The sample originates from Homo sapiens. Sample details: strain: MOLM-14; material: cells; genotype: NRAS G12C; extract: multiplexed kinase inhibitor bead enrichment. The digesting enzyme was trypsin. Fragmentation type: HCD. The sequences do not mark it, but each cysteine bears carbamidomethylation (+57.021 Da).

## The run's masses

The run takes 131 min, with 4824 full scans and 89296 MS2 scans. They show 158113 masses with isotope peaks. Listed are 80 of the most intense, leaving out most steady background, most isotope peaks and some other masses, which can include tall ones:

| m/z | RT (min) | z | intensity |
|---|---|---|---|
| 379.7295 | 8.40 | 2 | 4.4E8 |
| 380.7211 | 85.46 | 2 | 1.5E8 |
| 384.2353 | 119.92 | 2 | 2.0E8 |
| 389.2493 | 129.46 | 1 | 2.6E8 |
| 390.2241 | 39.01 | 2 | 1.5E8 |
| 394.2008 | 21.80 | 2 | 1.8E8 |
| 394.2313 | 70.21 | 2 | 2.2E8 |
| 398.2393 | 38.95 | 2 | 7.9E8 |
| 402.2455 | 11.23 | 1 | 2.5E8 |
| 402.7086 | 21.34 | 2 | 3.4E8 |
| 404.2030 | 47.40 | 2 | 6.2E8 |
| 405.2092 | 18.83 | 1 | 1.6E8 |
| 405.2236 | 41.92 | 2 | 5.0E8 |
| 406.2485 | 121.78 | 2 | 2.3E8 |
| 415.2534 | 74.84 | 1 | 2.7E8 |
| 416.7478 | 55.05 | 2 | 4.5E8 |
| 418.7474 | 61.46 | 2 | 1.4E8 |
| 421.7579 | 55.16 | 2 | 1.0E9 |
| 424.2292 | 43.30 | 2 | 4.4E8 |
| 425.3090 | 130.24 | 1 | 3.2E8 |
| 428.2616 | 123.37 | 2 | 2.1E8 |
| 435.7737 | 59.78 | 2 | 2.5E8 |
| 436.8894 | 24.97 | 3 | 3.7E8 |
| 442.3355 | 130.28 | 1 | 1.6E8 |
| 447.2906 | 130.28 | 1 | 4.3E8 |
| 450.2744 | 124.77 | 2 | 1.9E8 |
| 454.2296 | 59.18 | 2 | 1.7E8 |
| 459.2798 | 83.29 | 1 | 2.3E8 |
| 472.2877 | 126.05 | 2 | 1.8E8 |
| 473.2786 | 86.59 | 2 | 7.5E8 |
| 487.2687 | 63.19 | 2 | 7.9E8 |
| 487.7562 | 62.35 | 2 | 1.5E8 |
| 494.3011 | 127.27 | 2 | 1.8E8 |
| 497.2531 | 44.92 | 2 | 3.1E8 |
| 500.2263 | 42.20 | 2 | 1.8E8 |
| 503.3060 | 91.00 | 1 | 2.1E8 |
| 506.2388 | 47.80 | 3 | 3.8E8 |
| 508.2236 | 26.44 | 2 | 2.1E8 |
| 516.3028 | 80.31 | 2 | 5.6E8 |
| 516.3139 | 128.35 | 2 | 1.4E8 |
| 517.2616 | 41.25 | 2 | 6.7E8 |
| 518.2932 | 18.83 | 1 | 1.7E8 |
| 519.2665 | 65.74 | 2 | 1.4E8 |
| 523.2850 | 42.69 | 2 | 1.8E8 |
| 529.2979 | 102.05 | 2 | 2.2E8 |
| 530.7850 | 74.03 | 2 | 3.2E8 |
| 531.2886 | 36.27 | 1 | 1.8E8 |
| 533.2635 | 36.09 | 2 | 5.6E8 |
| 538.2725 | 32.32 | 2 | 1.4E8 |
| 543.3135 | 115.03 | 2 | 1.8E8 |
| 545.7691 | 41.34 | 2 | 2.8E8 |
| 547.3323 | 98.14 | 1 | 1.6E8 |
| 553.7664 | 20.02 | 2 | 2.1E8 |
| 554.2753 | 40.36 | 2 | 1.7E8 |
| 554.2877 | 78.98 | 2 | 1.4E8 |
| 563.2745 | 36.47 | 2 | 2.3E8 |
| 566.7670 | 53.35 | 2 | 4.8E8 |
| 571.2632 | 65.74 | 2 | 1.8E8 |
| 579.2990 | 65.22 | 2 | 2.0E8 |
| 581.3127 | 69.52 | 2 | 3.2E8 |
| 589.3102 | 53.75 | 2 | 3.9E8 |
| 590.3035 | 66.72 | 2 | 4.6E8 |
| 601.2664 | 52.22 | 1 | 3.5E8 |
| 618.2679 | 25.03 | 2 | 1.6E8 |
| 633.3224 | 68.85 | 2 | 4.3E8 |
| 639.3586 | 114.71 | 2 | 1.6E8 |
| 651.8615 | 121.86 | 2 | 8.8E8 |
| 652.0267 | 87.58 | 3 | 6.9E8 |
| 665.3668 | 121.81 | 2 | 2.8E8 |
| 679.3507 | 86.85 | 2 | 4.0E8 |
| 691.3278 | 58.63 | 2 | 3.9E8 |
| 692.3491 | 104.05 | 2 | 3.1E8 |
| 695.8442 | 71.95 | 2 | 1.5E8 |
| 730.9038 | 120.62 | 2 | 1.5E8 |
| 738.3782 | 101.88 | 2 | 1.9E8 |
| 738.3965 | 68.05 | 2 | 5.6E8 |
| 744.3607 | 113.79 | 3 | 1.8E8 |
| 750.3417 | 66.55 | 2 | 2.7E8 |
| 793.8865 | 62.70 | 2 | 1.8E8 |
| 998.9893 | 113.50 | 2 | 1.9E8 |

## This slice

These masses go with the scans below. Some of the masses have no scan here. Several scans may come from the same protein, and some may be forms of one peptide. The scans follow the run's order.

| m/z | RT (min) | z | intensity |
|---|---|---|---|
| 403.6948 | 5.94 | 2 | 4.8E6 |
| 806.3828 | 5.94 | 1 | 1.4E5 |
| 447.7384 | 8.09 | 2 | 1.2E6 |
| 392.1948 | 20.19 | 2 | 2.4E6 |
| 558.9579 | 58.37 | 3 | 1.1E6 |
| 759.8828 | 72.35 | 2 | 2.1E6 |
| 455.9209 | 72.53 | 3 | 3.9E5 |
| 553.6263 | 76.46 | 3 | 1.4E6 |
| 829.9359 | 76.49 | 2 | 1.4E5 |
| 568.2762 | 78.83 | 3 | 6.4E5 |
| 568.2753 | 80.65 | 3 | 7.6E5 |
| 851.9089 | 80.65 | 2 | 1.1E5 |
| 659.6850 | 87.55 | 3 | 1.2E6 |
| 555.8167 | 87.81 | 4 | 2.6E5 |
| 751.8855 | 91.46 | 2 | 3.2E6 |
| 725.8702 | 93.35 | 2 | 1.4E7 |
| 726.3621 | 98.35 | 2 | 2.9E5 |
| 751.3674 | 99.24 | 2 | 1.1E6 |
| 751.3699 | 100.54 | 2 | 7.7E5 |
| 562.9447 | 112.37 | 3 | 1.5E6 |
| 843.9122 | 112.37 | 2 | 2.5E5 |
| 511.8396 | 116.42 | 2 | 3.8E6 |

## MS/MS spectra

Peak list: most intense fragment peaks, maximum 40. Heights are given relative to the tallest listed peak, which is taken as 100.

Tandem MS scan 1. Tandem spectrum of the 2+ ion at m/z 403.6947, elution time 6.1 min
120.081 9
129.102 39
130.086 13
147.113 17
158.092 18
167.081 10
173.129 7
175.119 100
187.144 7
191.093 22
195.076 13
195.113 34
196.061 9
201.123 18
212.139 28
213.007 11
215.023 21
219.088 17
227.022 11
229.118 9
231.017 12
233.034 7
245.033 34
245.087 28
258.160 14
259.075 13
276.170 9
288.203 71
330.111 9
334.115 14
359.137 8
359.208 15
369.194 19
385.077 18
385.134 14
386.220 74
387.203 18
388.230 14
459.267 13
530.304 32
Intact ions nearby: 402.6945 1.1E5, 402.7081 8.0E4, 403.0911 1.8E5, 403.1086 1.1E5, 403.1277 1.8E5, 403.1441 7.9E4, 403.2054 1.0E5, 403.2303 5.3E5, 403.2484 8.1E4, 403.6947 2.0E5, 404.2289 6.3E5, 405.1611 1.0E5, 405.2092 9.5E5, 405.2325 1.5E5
Likeliest peptide: EM[+15.9949]AAAAAR
ID confidence: high, 99%
Assigned peaks:
120.081 9 none
129.102 39 none
130.086 13 none
147.113 17 none
158.092 18 y1-NH3+
167.081 10 none
173.129 7 none
175.119 100 y1+
187.144 7 none
191.093 22 none
195.076 13 none
195.113 34 none
196.061 9 none
201.123 18 none
212.139 28 none
213.007 11 none
215.023 21 none
219.088 17 none
227.022 11 none
229.118 9 none
231.017 12 none
233.034 7 none
245.033 34 none
245.087 28 none
258.160 14 none
259.075 13 b2-H2O+
276.170 9 none
288.203 71 none
330.111 9 b3-H2O+
334.115 14 none
359.137 8 none
359.208 15 none
369.194 19 none
385.077 18 none
385.134 14 none
386.220 74 none
387.203 18 none
388.230 14 y4+
459.267 13 y5+
530.304 32 y6+

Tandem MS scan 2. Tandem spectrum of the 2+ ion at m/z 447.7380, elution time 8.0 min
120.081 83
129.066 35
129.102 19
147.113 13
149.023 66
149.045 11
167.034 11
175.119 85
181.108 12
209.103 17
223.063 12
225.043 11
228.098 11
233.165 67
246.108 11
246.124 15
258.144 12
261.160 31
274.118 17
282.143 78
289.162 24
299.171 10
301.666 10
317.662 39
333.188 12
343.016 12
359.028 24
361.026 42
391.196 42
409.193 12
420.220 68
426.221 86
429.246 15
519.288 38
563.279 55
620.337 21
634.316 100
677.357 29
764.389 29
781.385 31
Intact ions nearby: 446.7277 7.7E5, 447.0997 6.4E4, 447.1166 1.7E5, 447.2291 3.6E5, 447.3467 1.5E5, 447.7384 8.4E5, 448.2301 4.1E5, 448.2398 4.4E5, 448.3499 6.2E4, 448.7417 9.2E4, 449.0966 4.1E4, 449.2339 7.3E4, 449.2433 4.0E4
Likeliest peptide: LFAHHNR
ID confidence: high, 99%
Assigned peaks:
120.081 83 imm. F
129.066 35 none
129.102 19 none
147.113 13 none
149.023 66 none
149.045 11 none
167.034 11 none
175.119 85 y1+
181.108 12 AH-CO internal
209.103 17 AH internal
223.063 12 none
225.043 11 none
228.098 11 none
233.165 67 a2+
246.108 11 none
246.124 15 none
258.144 12 none
261.160 31 b2+
274.118 17 none
282.143 78 y4++
289.162 24 y2+
299.171 10 none
301.666 10 none
317.662 39 y5++
333.188 12 none
343.016 12 none
359.028 24 none
361.026 42 none
391.196 42 y6++
409.193 12 y3-NH3+
420.220 68 none
426.221 86 y3+
429.246 15 none
519.288 38 none
563.279 55 y4+
620.337 21 none
634.316 100 y5+
677.357 29 none
764.389 29 none
781.385 31 y6+
Probable second peptide in the scan: GASGTVSSAR (2+, m/z 446.73): b2+ 129.066, y3+ 333.188, y4+ 420.220, y5+ 519.288, y6+ 620.337, y7+ 677.357, y8+ 764.389

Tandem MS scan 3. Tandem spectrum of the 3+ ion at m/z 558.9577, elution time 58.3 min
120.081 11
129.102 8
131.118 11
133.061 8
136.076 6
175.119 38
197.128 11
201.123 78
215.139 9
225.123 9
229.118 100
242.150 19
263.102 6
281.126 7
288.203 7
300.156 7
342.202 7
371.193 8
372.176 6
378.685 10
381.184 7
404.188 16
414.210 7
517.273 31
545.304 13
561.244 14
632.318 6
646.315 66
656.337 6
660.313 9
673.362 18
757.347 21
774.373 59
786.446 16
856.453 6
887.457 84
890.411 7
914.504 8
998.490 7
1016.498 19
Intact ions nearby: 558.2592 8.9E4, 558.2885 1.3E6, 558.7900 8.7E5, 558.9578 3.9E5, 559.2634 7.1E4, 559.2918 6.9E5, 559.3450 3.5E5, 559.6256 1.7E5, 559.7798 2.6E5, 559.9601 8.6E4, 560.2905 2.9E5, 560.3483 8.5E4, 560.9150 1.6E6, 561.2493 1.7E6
Likeliest peptide: RQEM[+15.9949]VTQLQQELR
ID confidence: high, 99%
Assigned peaks:
120.081 11 none
129.102 8 none
131.118 11 none
133.061 8 none
136.076 6 none
175.119 38 y1+
197.128 11 none
201.123 78 none
215.139 9 none
225.123 9 none
229.118 100 none
242.150 19 none
263.102 6 none
281.126 7 b4++
288.203 7 y2+
300.156 7 none
342.202 7 none
371.193 8 none
372.176 6 b6-H2O++
378.685 10 none
381.184 7 b6++
404.188 16 none
414.210 7 b3+
517.273 31 none
545.304 13 y4+
561.244 14 b4+
632.318 6 a5+
646.315 66 none
656.337 6 y5-NH3+
660.313 9 b5+
673.362 18 y5+
757.347 21 none
774.373 59 none
786.446 16 y6+
856.453 6 none
887.457 84 none
890.411 7 none
914.504 8 y7+
998.490 7 none
1016.498 19 none
Probable second peptide in the scan: VELQELNDR (2+, m/z 558.29): b2+ 229.118, b3+ 342.202, y3+ 404.188, y4+ 517.273, y5+ 646.315, y6+ 774.373, y7+ 887.457, y8+ 1016.498

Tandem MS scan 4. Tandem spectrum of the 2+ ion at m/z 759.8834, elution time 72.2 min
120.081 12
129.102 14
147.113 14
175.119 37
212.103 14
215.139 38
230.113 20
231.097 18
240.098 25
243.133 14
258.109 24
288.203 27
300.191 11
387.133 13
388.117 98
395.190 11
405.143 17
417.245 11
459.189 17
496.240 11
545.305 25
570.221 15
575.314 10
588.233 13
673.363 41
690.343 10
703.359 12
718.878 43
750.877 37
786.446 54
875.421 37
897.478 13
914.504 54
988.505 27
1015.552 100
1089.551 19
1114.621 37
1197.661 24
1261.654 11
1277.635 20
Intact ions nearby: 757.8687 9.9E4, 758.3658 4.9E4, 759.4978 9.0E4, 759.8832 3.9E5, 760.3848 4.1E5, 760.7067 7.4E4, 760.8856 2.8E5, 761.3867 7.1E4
Against scan 3, this peptide measures about 156.10 Da lighter. Recurring here: scan 3's y1+, y2+, y4+, y5+, y6+ and y7+. Shifted by that mass: that scan's b3+ to 258.109 (b2+ here), b4+ to 405.143 (b3+ here).
Likeliest peptide: QEM[+15.9949]VTQLQQELR
ID confidence: high, 99%
Assigned peaks:
120.081 12 none
129.102 14 none
147.113 14 none
175.119 37 y1+
212.103 14 none
215.139 38 EL-CO internal
230.113 20 a2+
231.097 18 none
240.098 25 b2-H2O+
243.133 14 EL internal
258.109 24 b2+
288.203 27 y2+
300.191 11 none
387.133 13 b3-H2O+
388.117 98 b3-NH3+
395.190 11 none
405.143 17 b3+
417.245 11 y3+
459.189 17 none
496.240 11 none
545.305 25 y4+
570.221 15 none
575.314 10 none
588.233 13 b5-NH3+
673.363 41 y5+
690.343 10 none
703.359 12 none
718.878 43 none
750.877 37 parent-H2O++
786.446 54 y6+
875.421 37 none
897.478 13 y7-NH3+
914.504 54 y7+
988.505 27 none
1015.552 100 y8+
1089.551 19 none
1114.621 37 y9+
1197.661 24 y10-CH4SO+
1261.654 11 y10+
1277.635 20 none

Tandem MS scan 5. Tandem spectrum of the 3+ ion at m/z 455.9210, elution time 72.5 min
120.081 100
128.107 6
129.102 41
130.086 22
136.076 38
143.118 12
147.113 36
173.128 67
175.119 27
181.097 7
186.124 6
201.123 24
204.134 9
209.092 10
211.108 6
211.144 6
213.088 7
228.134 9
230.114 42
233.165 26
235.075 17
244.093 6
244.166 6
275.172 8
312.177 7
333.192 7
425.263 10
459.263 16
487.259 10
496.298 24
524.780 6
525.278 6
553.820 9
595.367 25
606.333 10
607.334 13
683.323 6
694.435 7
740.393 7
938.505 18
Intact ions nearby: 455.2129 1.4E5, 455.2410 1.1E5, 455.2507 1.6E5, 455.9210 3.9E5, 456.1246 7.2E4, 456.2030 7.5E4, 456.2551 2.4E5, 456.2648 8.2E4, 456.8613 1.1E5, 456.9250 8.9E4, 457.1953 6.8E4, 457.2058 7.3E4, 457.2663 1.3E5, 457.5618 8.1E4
Likeliest peptide: SLVQDEVVAIHR
ID confidence: high, 99%
Assigned peaks:
120.081 100 none
128.107 6 none
129.102 41 none
130.086 22 none
136.076 38 none
143.118 12 none
147.113 36 none
173.128 67 a2+
175.119 27 y1+
181.097 7 none
186.124 6 none
201.123 24 b2+
204.134 9 none
209.092 10 none
211.108 6 none
211.144 6 none
213.088 7 none
228.134 9 none
230.114 42 none
233.165 26 none
235.075 17 none
244.093 6 none
244.166 6 none
275.172 8 none
312.177 7 y2+
333.192 7 none
425.263 10 y3+
459.263 16 none
487.259 10 none
496.298 24 y4+
524.780 6 y9-H2O++
525.278 6 y9-H2O++ iso1
553.820 9 none
595.367 25 y5+
606.333 10 none
607.334 13 none
683.323 6 none
694.435 7 y6+
740.393 7 none
938.505 18 y8+

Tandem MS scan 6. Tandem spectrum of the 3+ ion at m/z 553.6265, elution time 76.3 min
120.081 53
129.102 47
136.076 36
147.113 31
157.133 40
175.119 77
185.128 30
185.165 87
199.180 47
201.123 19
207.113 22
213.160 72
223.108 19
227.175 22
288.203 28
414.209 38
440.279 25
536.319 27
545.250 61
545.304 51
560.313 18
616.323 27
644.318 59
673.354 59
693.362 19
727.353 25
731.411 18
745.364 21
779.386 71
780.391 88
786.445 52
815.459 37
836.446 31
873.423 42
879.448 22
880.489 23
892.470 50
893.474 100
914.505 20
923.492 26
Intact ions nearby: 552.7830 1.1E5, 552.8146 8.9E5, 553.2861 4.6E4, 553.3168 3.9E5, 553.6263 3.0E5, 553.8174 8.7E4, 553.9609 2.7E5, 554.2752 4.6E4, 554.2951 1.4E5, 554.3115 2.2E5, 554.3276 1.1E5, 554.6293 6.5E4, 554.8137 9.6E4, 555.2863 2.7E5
Relative to scan 3, the neutral mass is about 15.99 Da lighter. The peaks in common include that scan's b3+, y1+, y2+, y4+, y6+ and y7+. Moved by the same mass: scan 3's b4+ to 545.250, b5+ to 644.318.
Likeliest peptide: RQEMVTQLQQELR
ID confidence: high, 99%
Assigned peaks:
120.081 53 none
129.102 47 none
136.076 36 none
147.113 31 none
157.133 40 none
175.119 77 y1+
185.128 30 none
185.165 87 none
199.180 47 none
201.123 19 none
207.113 22 none
213.160 72 none
223.108 19 none
227.175 22 none
288.203 28 y2+
414.209 38 b3+
440.279 25 none
536.319 27 none
545.250 61 b4+
545.304 51 y4+
560.313 18 none
616.323 27 a5+
644.318 59 b5+
673.354 59 none
693.362 19 none
727.353 25 b6-H2O+
731.411 18 none
745.364 21 b6+
779.386 71 none
780.391 88 none
786.445 52 y6+
815.459 37 none
836.446 31 none
873.423 42 b7+
879.448 22 none
880.489 23 none
892.470 50 none
893.474 100 none
914.505 20 y7+
923.492 26 none

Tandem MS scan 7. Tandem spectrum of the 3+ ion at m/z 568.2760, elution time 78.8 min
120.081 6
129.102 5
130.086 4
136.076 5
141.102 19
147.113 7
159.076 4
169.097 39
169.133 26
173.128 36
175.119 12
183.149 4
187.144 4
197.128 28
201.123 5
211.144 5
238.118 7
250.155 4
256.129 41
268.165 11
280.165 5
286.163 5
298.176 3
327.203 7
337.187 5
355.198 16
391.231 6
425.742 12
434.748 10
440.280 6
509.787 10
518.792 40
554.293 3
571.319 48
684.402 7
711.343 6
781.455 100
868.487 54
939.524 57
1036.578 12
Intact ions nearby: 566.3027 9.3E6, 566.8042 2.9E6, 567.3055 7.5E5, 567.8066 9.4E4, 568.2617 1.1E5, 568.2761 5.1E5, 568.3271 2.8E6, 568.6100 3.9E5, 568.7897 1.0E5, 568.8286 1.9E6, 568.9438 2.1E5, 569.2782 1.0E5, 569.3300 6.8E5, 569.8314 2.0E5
Likeliest peptide: SLQDLHEEM[+15.9949]ACILK
ID confidence: low, 60%
Other contenders: anything else (low, 40%)
Assigned peaks:
120.081 6 none
129.102 5 y1-H2O+
130.086 4 y1-NH3+
136.076 5 none
141.102 19 none
147.113 7 y1+
159.076 4 none
169.097 39 none
169.133 26 none
173.128 36 a2+
175.119 12 none
183.149 4 none
187.144 4 y3++
197.128 28 none
201.123 5 b2+
211.144 5 none
238.118 7 none
250.155 4 none
256.129 41 none
268.165 11 none
280.165 5 none
286.163 5 none
298.176 3 none
327.203 7 none
337.187 5 none
355.198 16 none
391.231 6 none
425.742 12 none
434.748 10 none
440.280 6 none
509.787 10 none
518.792 40 none
554.293 3 none
571.319 48 none
684.402 7 none
711.343 6 none
781.455 100 none
868.487 54 none
939.524 57 none
1036.578 12 none
Probable second peptide in the scan: VPASPLPGLER (2+, m/z 568.33): y1+ 175.119, b2+ 197.128, b3+ 268.165, b4+ 355.198, y5+ 571.319, y6+ 684.402, y7+ 781.455, y8+ 868.487, y9+ 939.524, y10+ 1036.578

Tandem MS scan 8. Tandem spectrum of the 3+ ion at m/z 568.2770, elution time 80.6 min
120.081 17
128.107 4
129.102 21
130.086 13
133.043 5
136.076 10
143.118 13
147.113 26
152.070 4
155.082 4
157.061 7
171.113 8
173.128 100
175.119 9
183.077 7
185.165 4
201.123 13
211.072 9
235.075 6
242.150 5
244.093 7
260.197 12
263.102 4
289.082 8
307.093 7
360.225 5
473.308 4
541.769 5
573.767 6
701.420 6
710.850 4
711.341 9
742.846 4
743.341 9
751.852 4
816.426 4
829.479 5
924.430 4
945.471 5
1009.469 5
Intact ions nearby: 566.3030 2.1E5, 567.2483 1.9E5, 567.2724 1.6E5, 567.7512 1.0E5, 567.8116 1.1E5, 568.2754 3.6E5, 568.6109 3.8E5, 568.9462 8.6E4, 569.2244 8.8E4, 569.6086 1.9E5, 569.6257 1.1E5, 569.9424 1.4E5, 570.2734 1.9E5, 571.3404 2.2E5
Likeliest peptide: SLQDLHEEM[+15.9949]ACILK
ID confidence: fairly high, 90%
Assigned peaks:
120.081 17 none
128.107 4 none
129.102 21 y1-H2O+
130.086 13 y1-NH3+
133.043 5 imm. C(cam)
136.076 10 none
143.118 13 none
147.113 26 y1+
152.070 4 none
155.082 4 none
157.061 7 none
171.113 8 none
173.128 100 a2+
175.119 9 none
183.077 7 none
185.165 4 none
201.123 13 b2+
211.072 9 none
235.075 6 none
242.150 5 LQ internal
244.093 7 QD internal
260.197 12 y2+
263.102 4 none
289.082 8 none
307.093 7 none
360.225 5 none
473.308 4 none
541.769 5 y9-CH4SO++
573.767 6 y9++
701.420 6 none
710.850 4 none
711.341 9 none
742.846 4 y12-H2O++
743.341 9 y12-NH3++
751.852 4 y12++
816.426 4 y7-CH4SO+
829.479 5 none
924.430 4 none
945.471 5 y8-CH4SO+
1009.469 5 y8+

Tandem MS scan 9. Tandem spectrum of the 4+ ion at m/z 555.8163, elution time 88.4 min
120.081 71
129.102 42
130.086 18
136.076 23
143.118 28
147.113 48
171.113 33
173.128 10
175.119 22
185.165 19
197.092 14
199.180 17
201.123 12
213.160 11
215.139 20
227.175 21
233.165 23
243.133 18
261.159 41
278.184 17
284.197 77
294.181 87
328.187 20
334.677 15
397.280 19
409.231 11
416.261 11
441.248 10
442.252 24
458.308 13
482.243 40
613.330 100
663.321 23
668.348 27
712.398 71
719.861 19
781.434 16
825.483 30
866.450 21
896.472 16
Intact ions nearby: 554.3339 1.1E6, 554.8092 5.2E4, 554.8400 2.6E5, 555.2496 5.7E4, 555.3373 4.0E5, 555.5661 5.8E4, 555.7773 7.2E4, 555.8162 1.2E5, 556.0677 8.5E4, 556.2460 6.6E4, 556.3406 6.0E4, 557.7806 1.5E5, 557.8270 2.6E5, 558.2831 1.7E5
Likeliest peptide: AAQLHHQHHHQLLLPGLLR selected as M+1
ID confidence: fairly high, 85%
Other contenders: anything else (very low, 15%)
Assigned peaks:
120.081 71 none
129.102 42 none
130.086 18 none
136.076 23 none
143.118 28 none
147.113 48 none
171.113 33 none
173.128 10 none
175.119 22 y1+
185.165 19 none
197.092 14 none
199.180 17 none
201.123 12 none
213.160 11 none
215.139 20 none
227.175 21 none
233.165 23 none
243.133 18 none
261.159 41 none
278.184 17 y5++
284.197 77 none
294.181 87 none
328.187 20 none
334.677 15 none
397.280 19 none
409.231 11 none
416.261 11 none
441.248 10 none
442.252 24 none
458.308 13 y4+
482.243 40 none
613.330 100 none
663.321 23 b11++
668.348 27 none
712.398 71 none
719.861 19 b12++
781.434 16 none
825.483 30 none
866.450 21 none
896.472 16 none

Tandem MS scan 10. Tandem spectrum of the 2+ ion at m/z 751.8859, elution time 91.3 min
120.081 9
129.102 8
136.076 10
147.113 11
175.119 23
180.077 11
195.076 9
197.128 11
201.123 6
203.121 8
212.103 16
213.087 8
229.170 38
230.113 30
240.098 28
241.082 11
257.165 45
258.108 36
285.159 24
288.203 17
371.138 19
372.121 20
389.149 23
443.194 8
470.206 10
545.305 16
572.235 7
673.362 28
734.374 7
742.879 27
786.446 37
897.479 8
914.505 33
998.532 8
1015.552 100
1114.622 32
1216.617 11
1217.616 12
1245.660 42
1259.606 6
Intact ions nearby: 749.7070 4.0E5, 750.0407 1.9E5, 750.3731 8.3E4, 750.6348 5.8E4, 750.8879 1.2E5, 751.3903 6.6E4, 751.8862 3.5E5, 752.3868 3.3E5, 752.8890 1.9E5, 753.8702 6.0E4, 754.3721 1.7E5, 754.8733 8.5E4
Against scan 4, this peptide measures about 16.00 Da lighter. Recurring here: scan 4's y1+, y2+, y4+, y5+, y6+, y7+, y8+ and y9+. Moved by the same mass: that scan's b3+ to 389.149, y10+ to 1245.660.
Likeliest peptide: QEMVTQLQQELR
ID confidence: high, 99%
Assigned peaks:
120.081 9 none
129.102 8 none
136.076 10 none
147.113 11 none
175.119 23 y1+
180.077 11 none
195.076 9 none
197.128 11 none
201.123 6 VT internal
203.121 8 none
212.103 16 none
213.087 8 none
229.170 38 none
230.113 30 a2+
240.098 28 b2-H2O+
241.082 11 b2-NH3+
257.165 45 none
258.108 36 b2+
285.159 24 none
288.203 17 y2+
371.138 19 b3-H2O+
372.121 20 b3-NH3+
389.149 23 b3+
443.194 8 none
470.206 10 b4-H2O+
545.305 16 y4+
572.235 7 b5-NH3+
673.362 28 y5+
734.374 7 none
742.879 27 parent-H2O++
786.446 37 y6+
897.479 8 y7-NH3+
914.505 33 y7+
998.532 8 y8-NH3+
1015.552 100 y8+
1114.622 32 y9+
1216.617 11 none
1217.616 12 none
1245.660 42 y10+
1259.606 6 none

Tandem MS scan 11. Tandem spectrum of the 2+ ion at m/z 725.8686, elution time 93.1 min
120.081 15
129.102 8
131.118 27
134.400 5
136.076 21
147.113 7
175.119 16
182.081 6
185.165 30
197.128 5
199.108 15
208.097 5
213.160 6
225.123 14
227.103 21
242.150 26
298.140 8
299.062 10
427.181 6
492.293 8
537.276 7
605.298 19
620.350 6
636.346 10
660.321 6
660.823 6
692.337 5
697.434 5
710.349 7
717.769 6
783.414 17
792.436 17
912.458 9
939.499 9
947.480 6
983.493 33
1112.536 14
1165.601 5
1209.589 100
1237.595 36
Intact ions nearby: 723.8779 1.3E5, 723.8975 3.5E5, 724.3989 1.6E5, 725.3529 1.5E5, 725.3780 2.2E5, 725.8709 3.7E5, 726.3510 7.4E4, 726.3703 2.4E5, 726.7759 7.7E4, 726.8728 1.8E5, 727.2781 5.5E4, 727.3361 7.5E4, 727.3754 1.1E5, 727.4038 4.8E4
Likeliest peptide: IQPEAEYQGFLR
ID confidence: high, 99%
Assigned peaks:
120.081 15 imm. F
129.102 8 none
131.118 27 none
134.400 5 none
136.076 21 imm. Y
147.113 7 none
175.119 16 y1+
182.081 6 none
185.165 30 none
197.128 5 none
199.108 15 PE-CO internal
208.097 5 none
213.160 6 none
225.123 14 b2-NH3+
227.103 21 PE internal
242.150 26 b2+
298.140 8 PEA internal
299.062 10 none
427.181 6 PEAE internal
492.293 8 y4+
537.276 7 none
605.298 19 y10++
620.350 6 y5+
636.346 10 none
660.321 6 y11-H2O++
660.823 6 y11-H2O++ iso1
692.337 5 none
697.434 5 none
710.349 7 none
717.769 6 none
783.414 17 y6+
792.436 17 none
912.458 9 y7+
939.499 9 none
947.480 6 none
983.493 33 y8+
1112.536 14 y9+
1165.601 5 none
1209.589 100 y10+
1237.595 36 none

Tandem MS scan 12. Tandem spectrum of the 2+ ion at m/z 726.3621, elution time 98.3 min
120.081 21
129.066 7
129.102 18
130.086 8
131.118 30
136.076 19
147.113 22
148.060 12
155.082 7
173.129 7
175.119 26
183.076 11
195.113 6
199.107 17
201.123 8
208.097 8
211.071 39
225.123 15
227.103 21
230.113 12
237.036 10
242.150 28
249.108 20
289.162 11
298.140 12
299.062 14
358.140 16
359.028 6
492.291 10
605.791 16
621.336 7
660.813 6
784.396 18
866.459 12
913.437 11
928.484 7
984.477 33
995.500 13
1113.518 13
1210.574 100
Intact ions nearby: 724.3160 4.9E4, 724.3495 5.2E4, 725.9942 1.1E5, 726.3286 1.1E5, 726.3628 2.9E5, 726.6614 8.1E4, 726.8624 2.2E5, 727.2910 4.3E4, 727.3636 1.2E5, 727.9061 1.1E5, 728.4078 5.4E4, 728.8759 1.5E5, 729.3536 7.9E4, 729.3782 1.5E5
Compared with scan 11, the neutral mass is about 0.99 Da heavier. Recurring here: scan 11's b2+, y1+ and y4+. Moved by the same mass: scan 11's y5+ to 621.336, y6+ to 784.396, y7+ to 913.437, y8+ to 984.477, y9+ to 1113.518.
Likeliest peptide: IQPEAEYQ[+0.9840]GFLR
ID confidence: high, 99%
Assigned peaks:
120.081 21 imm. F
129.066 7 none
129.102 18 none
130.086 8 none
131.118 30 none
136.076 19 imm. Y
147.113 22 none
148.060 12 none
155.082 7 none
173.129 7 none
175.119 26 y1+
183.076 11 none
195.113 6 none
199.107 17 PE-CO internal
201.123 8 none
208.097 8 none
211.071 39 none
225.123 15 b2-NH3+
227.103 21 PE internal
230.113 12 none
237.036 10 none
242.150 28 b2+
249.108 20 none
289.162 11 none
298.140 12 PEA internal
299.062 14 none
358.140 16 none
359.028 6 none
492.291 10 y4+
605.791 16 y10++
621.336 7 y5+
660.813 6 y11-H2O++
784.396 18 y6+
866.459 12 none
913.437 11 y7+
928.484 7 none
984.477 33 y8+
995.500 13 none
1113.518 13 y9+
1210.574 100 y10+

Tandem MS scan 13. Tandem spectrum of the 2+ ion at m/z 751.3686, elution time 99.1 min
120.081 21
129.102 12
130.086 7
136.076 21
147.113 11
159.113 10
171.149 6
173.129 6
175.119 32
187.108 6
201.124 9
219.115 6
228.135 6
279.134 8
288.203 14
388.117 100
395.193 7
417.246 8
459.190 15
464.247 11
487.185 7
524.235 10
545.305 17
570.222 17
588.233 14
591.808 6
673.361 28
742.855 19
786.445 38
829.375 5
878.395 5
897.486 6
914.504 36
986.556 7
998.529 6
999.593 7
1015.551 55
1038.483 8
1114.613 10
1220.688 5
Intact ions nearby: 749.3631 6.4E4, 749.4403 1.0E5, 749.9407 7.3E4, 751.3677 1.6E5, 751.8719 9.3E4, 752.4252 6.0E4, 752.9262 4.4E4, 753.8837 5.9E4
Relative to scan 4, this peptide measures about 17.03 Da lighter. Shared peaks include scan 4's y2+, y3+, y4+, y5+, y6+, y7+, y8+ and y9+. Shifted by that mass: scan 4's b3+ to 388.117.
Likeliest peptide: [-17.0265]-QEM[+15.9949]VTQLQQELR
ID confidence: high, 99%
Assigned peaks:
120.081 21 none
129.102 12 none
130.086 7 none
136.076 21 none
147.113 11 none
159.113 10 none
171.149 6 none
173.129 6 VT-CO internal
175.119 32 y1+
187.108 6 none
201.124 9 VT internal
219.115 6 none
228.135 6 none
279.134 8 none
288.203 14 y2+
388.117 100 b3+
395.193 7 none
417.246 8 y3+
459.190 15 a4+
464.247 11 none
487.185 7 b4+
524.235 10 b5-CH4SO+
545.305 17 y4+
570.222 17 b5-H2O+
588.233 14 b5+
591.808 6 none
673.361 28 y5+
742.855 19 parent-NH3++
786.445 38 y6+
829.375 5 b7+
878.395 5 none
897.486 6 y7-NH3+
914.504 36 y7+
986.556 7 none
998.529 6 y8-NH3+
999.593 7 none
1015.551 55 y8+
1038.483 8 none
1114.613 10 y9+
1220.688 5 none

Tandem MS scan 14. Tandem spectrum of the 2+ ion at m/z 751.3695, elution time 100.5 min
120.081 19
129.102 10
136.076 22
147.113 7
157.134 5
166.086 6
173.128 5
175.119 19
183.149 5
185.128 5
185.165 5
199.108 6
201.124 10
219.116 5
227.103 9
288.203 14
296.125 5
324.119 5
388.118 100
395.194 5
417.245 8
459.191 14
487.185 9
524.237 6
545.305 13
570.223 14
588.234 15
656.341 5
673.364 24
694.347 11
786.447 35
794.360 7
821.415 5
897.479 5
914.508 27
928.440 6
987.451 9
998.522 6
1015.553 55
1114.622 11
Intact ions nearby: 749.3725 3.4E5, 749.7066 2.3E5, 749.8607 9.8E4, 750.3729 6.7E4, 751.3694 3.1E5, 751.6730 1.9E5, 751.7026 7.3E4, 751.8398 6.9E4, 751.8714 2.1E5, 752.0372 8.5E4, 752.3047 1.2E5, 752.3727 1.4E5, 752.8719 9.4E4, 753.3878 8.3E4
Same precursor as scan 13. Shared peaks include that scan's y2+, y3+, y4+, y5+, y6+, y7+, y8+ and y9+.
Likeliest peptide: [-17.0265]-QEM[+15.9949]VTQLQQELR
ID confidence: high, 99%
Assigned peaks:
120.081 19 none
129.102 10 none
136.076 22 none
147.113 7 none
157.134 5 none
166.086 6 none
173.128 5 VT-CO internal
175.119 19 y1+
183.149 5 none
185.128 5 none
185.165 5 none
199.108 6 none
201.124 10 VT internal
219.116 5 none
227.103 9 none
288.203 14 y2+
296.125 5 none
324.119 5 b3-CH4SO+
388.118 100 b3+
395.194 5 none
417.245 8 y3+
459.191 14 a4+
487.185 9 b4+
524.237 6 b5-CH4SO+
545.305 13 y4+
570.223 14 b5-H2O+
588.234 15 b5+
656.341 5 y5-NH3+
673.364 24 y5+
694.347 11 none
786.447 35 y6+
794.360 7 none
821.415 5 none
897.479 5 y7-NH3+
914.508 27 y7+
928.440 6 none
987.451 9 none
998.522 6 y8-NH3+
1015.553 55 y8+
1114.622 11 y9+

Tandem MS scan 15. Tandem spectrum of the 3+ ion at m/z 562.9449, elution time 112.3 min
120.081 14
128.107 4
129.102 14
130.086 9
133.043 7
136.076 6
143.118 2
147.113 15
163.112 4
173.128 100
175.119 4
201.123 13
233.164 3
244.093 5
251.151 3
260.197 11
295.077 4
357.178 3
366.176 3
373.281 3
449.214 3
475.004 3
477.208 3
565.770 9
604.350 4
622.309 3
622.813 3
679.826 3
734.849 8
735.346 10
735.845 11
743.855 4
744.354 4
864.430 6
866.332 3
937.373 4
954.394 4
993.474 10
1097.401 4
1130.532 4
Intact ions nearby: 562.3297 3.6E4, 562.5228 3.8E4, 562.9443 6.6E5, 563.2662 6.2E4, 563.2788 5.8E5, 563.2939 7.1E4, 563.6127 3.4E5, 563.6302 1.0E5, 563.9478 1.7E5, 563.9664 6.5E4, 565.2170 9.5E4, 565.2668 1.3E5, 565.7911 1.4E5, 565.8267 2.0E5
Relative to scan 8, this peptide measures about 16.00 Da lighter. The peaks in common include scan 8's b2+, y1+ and y2+. Shifted by that mass, divided by the ion's charge: that scan's y8+ to 993.474, y9++ to 565.770, y12++ to 743.855.
Likeliest peptide: SLQDLHEEMACILK
ID confidence: high, 99%
Assigned peaks:
120.081 14 none
128.107 4 none
129.102 14 y1-H2O+
130.086 9 y1-NH3+
133.043 7 imm. C(cam)
136.076 6 none
143.118 2 none
147.113 15 y1+
163.112 4 none
173.128 100 a2+
175.119 4 none
201.123 13 b2+
233.164 3 none
244.093 5 QD internal
251.151 3 LH internal
260.197 11 y2+
295.077 4 none
357.178 3 LQD internal
366.176 3 DLH internal
373.281 3 y3+
449.214 3 none
475.004 3 none
477.208 3 none
565.770 9 y9++
604.350 4 y5+
622.309 3 y10++
622.813 3 y10++ iso1
679.826 3 y11++
734.849 8 y12-H2O++
735.346 10 y12-NH3++
735.845 11 y12-NH3++ iso1
743.855 4 y12++
744.354 4 y12++ iso1
864.430 6 y7+
866.332 3 none
937.373 4 none
954.394 4 none
993.474 10 y8+
1097.401 4 none
1130.532 4 y9+

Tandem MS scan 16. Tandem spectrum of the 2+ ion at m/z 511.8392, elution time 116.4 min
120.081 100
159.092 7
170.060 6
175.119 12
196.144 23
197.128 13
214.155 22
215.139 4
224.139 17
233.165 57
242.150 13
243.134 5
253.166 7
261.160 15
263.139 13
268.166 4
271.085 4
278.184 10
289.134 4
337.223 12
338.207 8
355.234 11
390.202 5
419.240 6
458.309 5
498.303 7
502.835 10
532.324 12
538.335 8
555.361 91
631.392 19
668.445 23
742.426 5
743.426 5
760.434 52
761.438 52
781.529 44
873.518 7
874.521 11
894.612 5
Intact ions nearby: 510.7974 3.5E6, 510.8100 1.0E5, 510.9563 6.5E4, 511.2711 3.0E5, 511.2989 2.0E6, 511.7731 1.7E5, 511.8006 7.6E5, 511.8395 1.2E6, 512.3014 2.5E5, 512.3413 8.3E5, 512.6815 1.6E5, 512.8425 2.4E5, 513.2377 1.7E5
Likeliest peptide: QLLLPGLLR
ID confidence: high, 99%
Assigned peaks:
120.081 100 none
159.092 7 none
170.060 6 none
175.119 12 y1+
196.144 23 none
197.128 13 none
214.155 22 a2+
215.139 4 none
224.139 17 b2-H2O+
233.165 57 none
242.150 13 b2+
243.134 5 none
253.166 7 none
261.160 15 none
263.139 13 none
268.166 4 LPG internal
271.085 4 none
278.184 10 y5++
289.134 4 none
337.223 12 b3-H2O+
338.207 8 b3-NH3+
355.234 11 b3+
390.202 5 none
419.240 6 none
458.309 5 y4+
498.303 7 none
502.835 10 parent-H2O++
532.324 12 none
538.335 8 y5-NH3+
555.361 91 y5+
631.392 19 none
668.445 23 y6+
742.426 5 none
743.426 5 none
760.434 52 none
761.438 52 none
781.529 44 y7+
873.518 7 none
874.521 11 none
894.612 5 y8+

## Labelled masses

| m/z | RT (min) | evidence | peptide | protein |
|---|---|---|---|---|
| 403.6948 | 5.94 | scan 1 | EM[+15.9949]AAAAAR | FES |
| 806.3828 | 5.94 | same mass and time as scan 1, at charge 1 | EM[+15.9949]AAAAAR | FES |
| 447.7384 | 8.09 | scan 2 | LFAHHNR | FES |
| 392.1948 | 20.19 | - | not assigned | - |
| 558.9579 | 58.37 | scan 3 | RQEM[+15.9949]VTQLQQELR | FES |
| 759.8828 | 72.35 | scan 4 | QEM[+15.9949]VTQLQQELR | FES |
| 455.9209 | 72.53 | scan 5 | SLVQDEVVAIHR | FES |
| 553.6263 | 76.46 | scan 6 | RQEMVTQLQQELR | FES |
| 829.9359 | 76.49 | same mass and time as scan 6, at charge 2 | RQEMVTQLQQELR | FES |
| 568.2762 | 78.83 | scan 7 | SLQDLHEEM[+15.9949]ACILK (uncertain) | FES, if the peptide is right |
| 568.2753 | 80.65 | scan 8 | SLQDLHEEM[+15.9949]ACILK | FES |
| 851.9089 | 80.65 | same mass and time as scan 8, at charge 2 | SLQDLHEEM[+15.9949]ACILK | FES |
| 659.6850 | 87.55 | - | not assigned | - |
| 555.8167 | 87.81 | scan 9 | AAQLHHQHHHQLLLPGLLR selected as M+1 | FES |
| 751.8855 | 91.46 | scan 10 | QEMVTQLQQELR | FES |
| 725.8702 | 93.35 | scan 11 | IQPEAEYQGFLR | FES |
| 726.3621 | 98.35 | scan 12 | IQPEAEYQ[+0.9840]GFLR | FES |
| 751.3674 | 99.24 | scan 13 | [-17.0265]-QEM[+15.9949]VTQLQQELR | FES |
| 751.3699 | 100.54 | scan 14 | [-17.0265]-QEM[+15.9949]VTQLQQELR | FES |
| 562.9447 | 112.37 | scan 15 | SLQDLHEEMACILK | FES |
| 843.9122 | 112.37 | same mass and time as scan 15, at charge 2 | SLQDLHEEMACILK | FES |
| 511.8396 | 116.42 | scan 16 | QLLLPGLLR | FES |

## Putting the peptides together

- Scans 1, 2, 3, 4, 5, 6, 8, 9, 10, 11, 12, 13, 14, 15 and 16: 9 peptides of Tyrosine-protein kinase Fes/Fps (FES, P07332). These scans cover residues 179-185, 192-224, 235-266 and 327-339 of its 822 residues. Scan 7 may belong here too.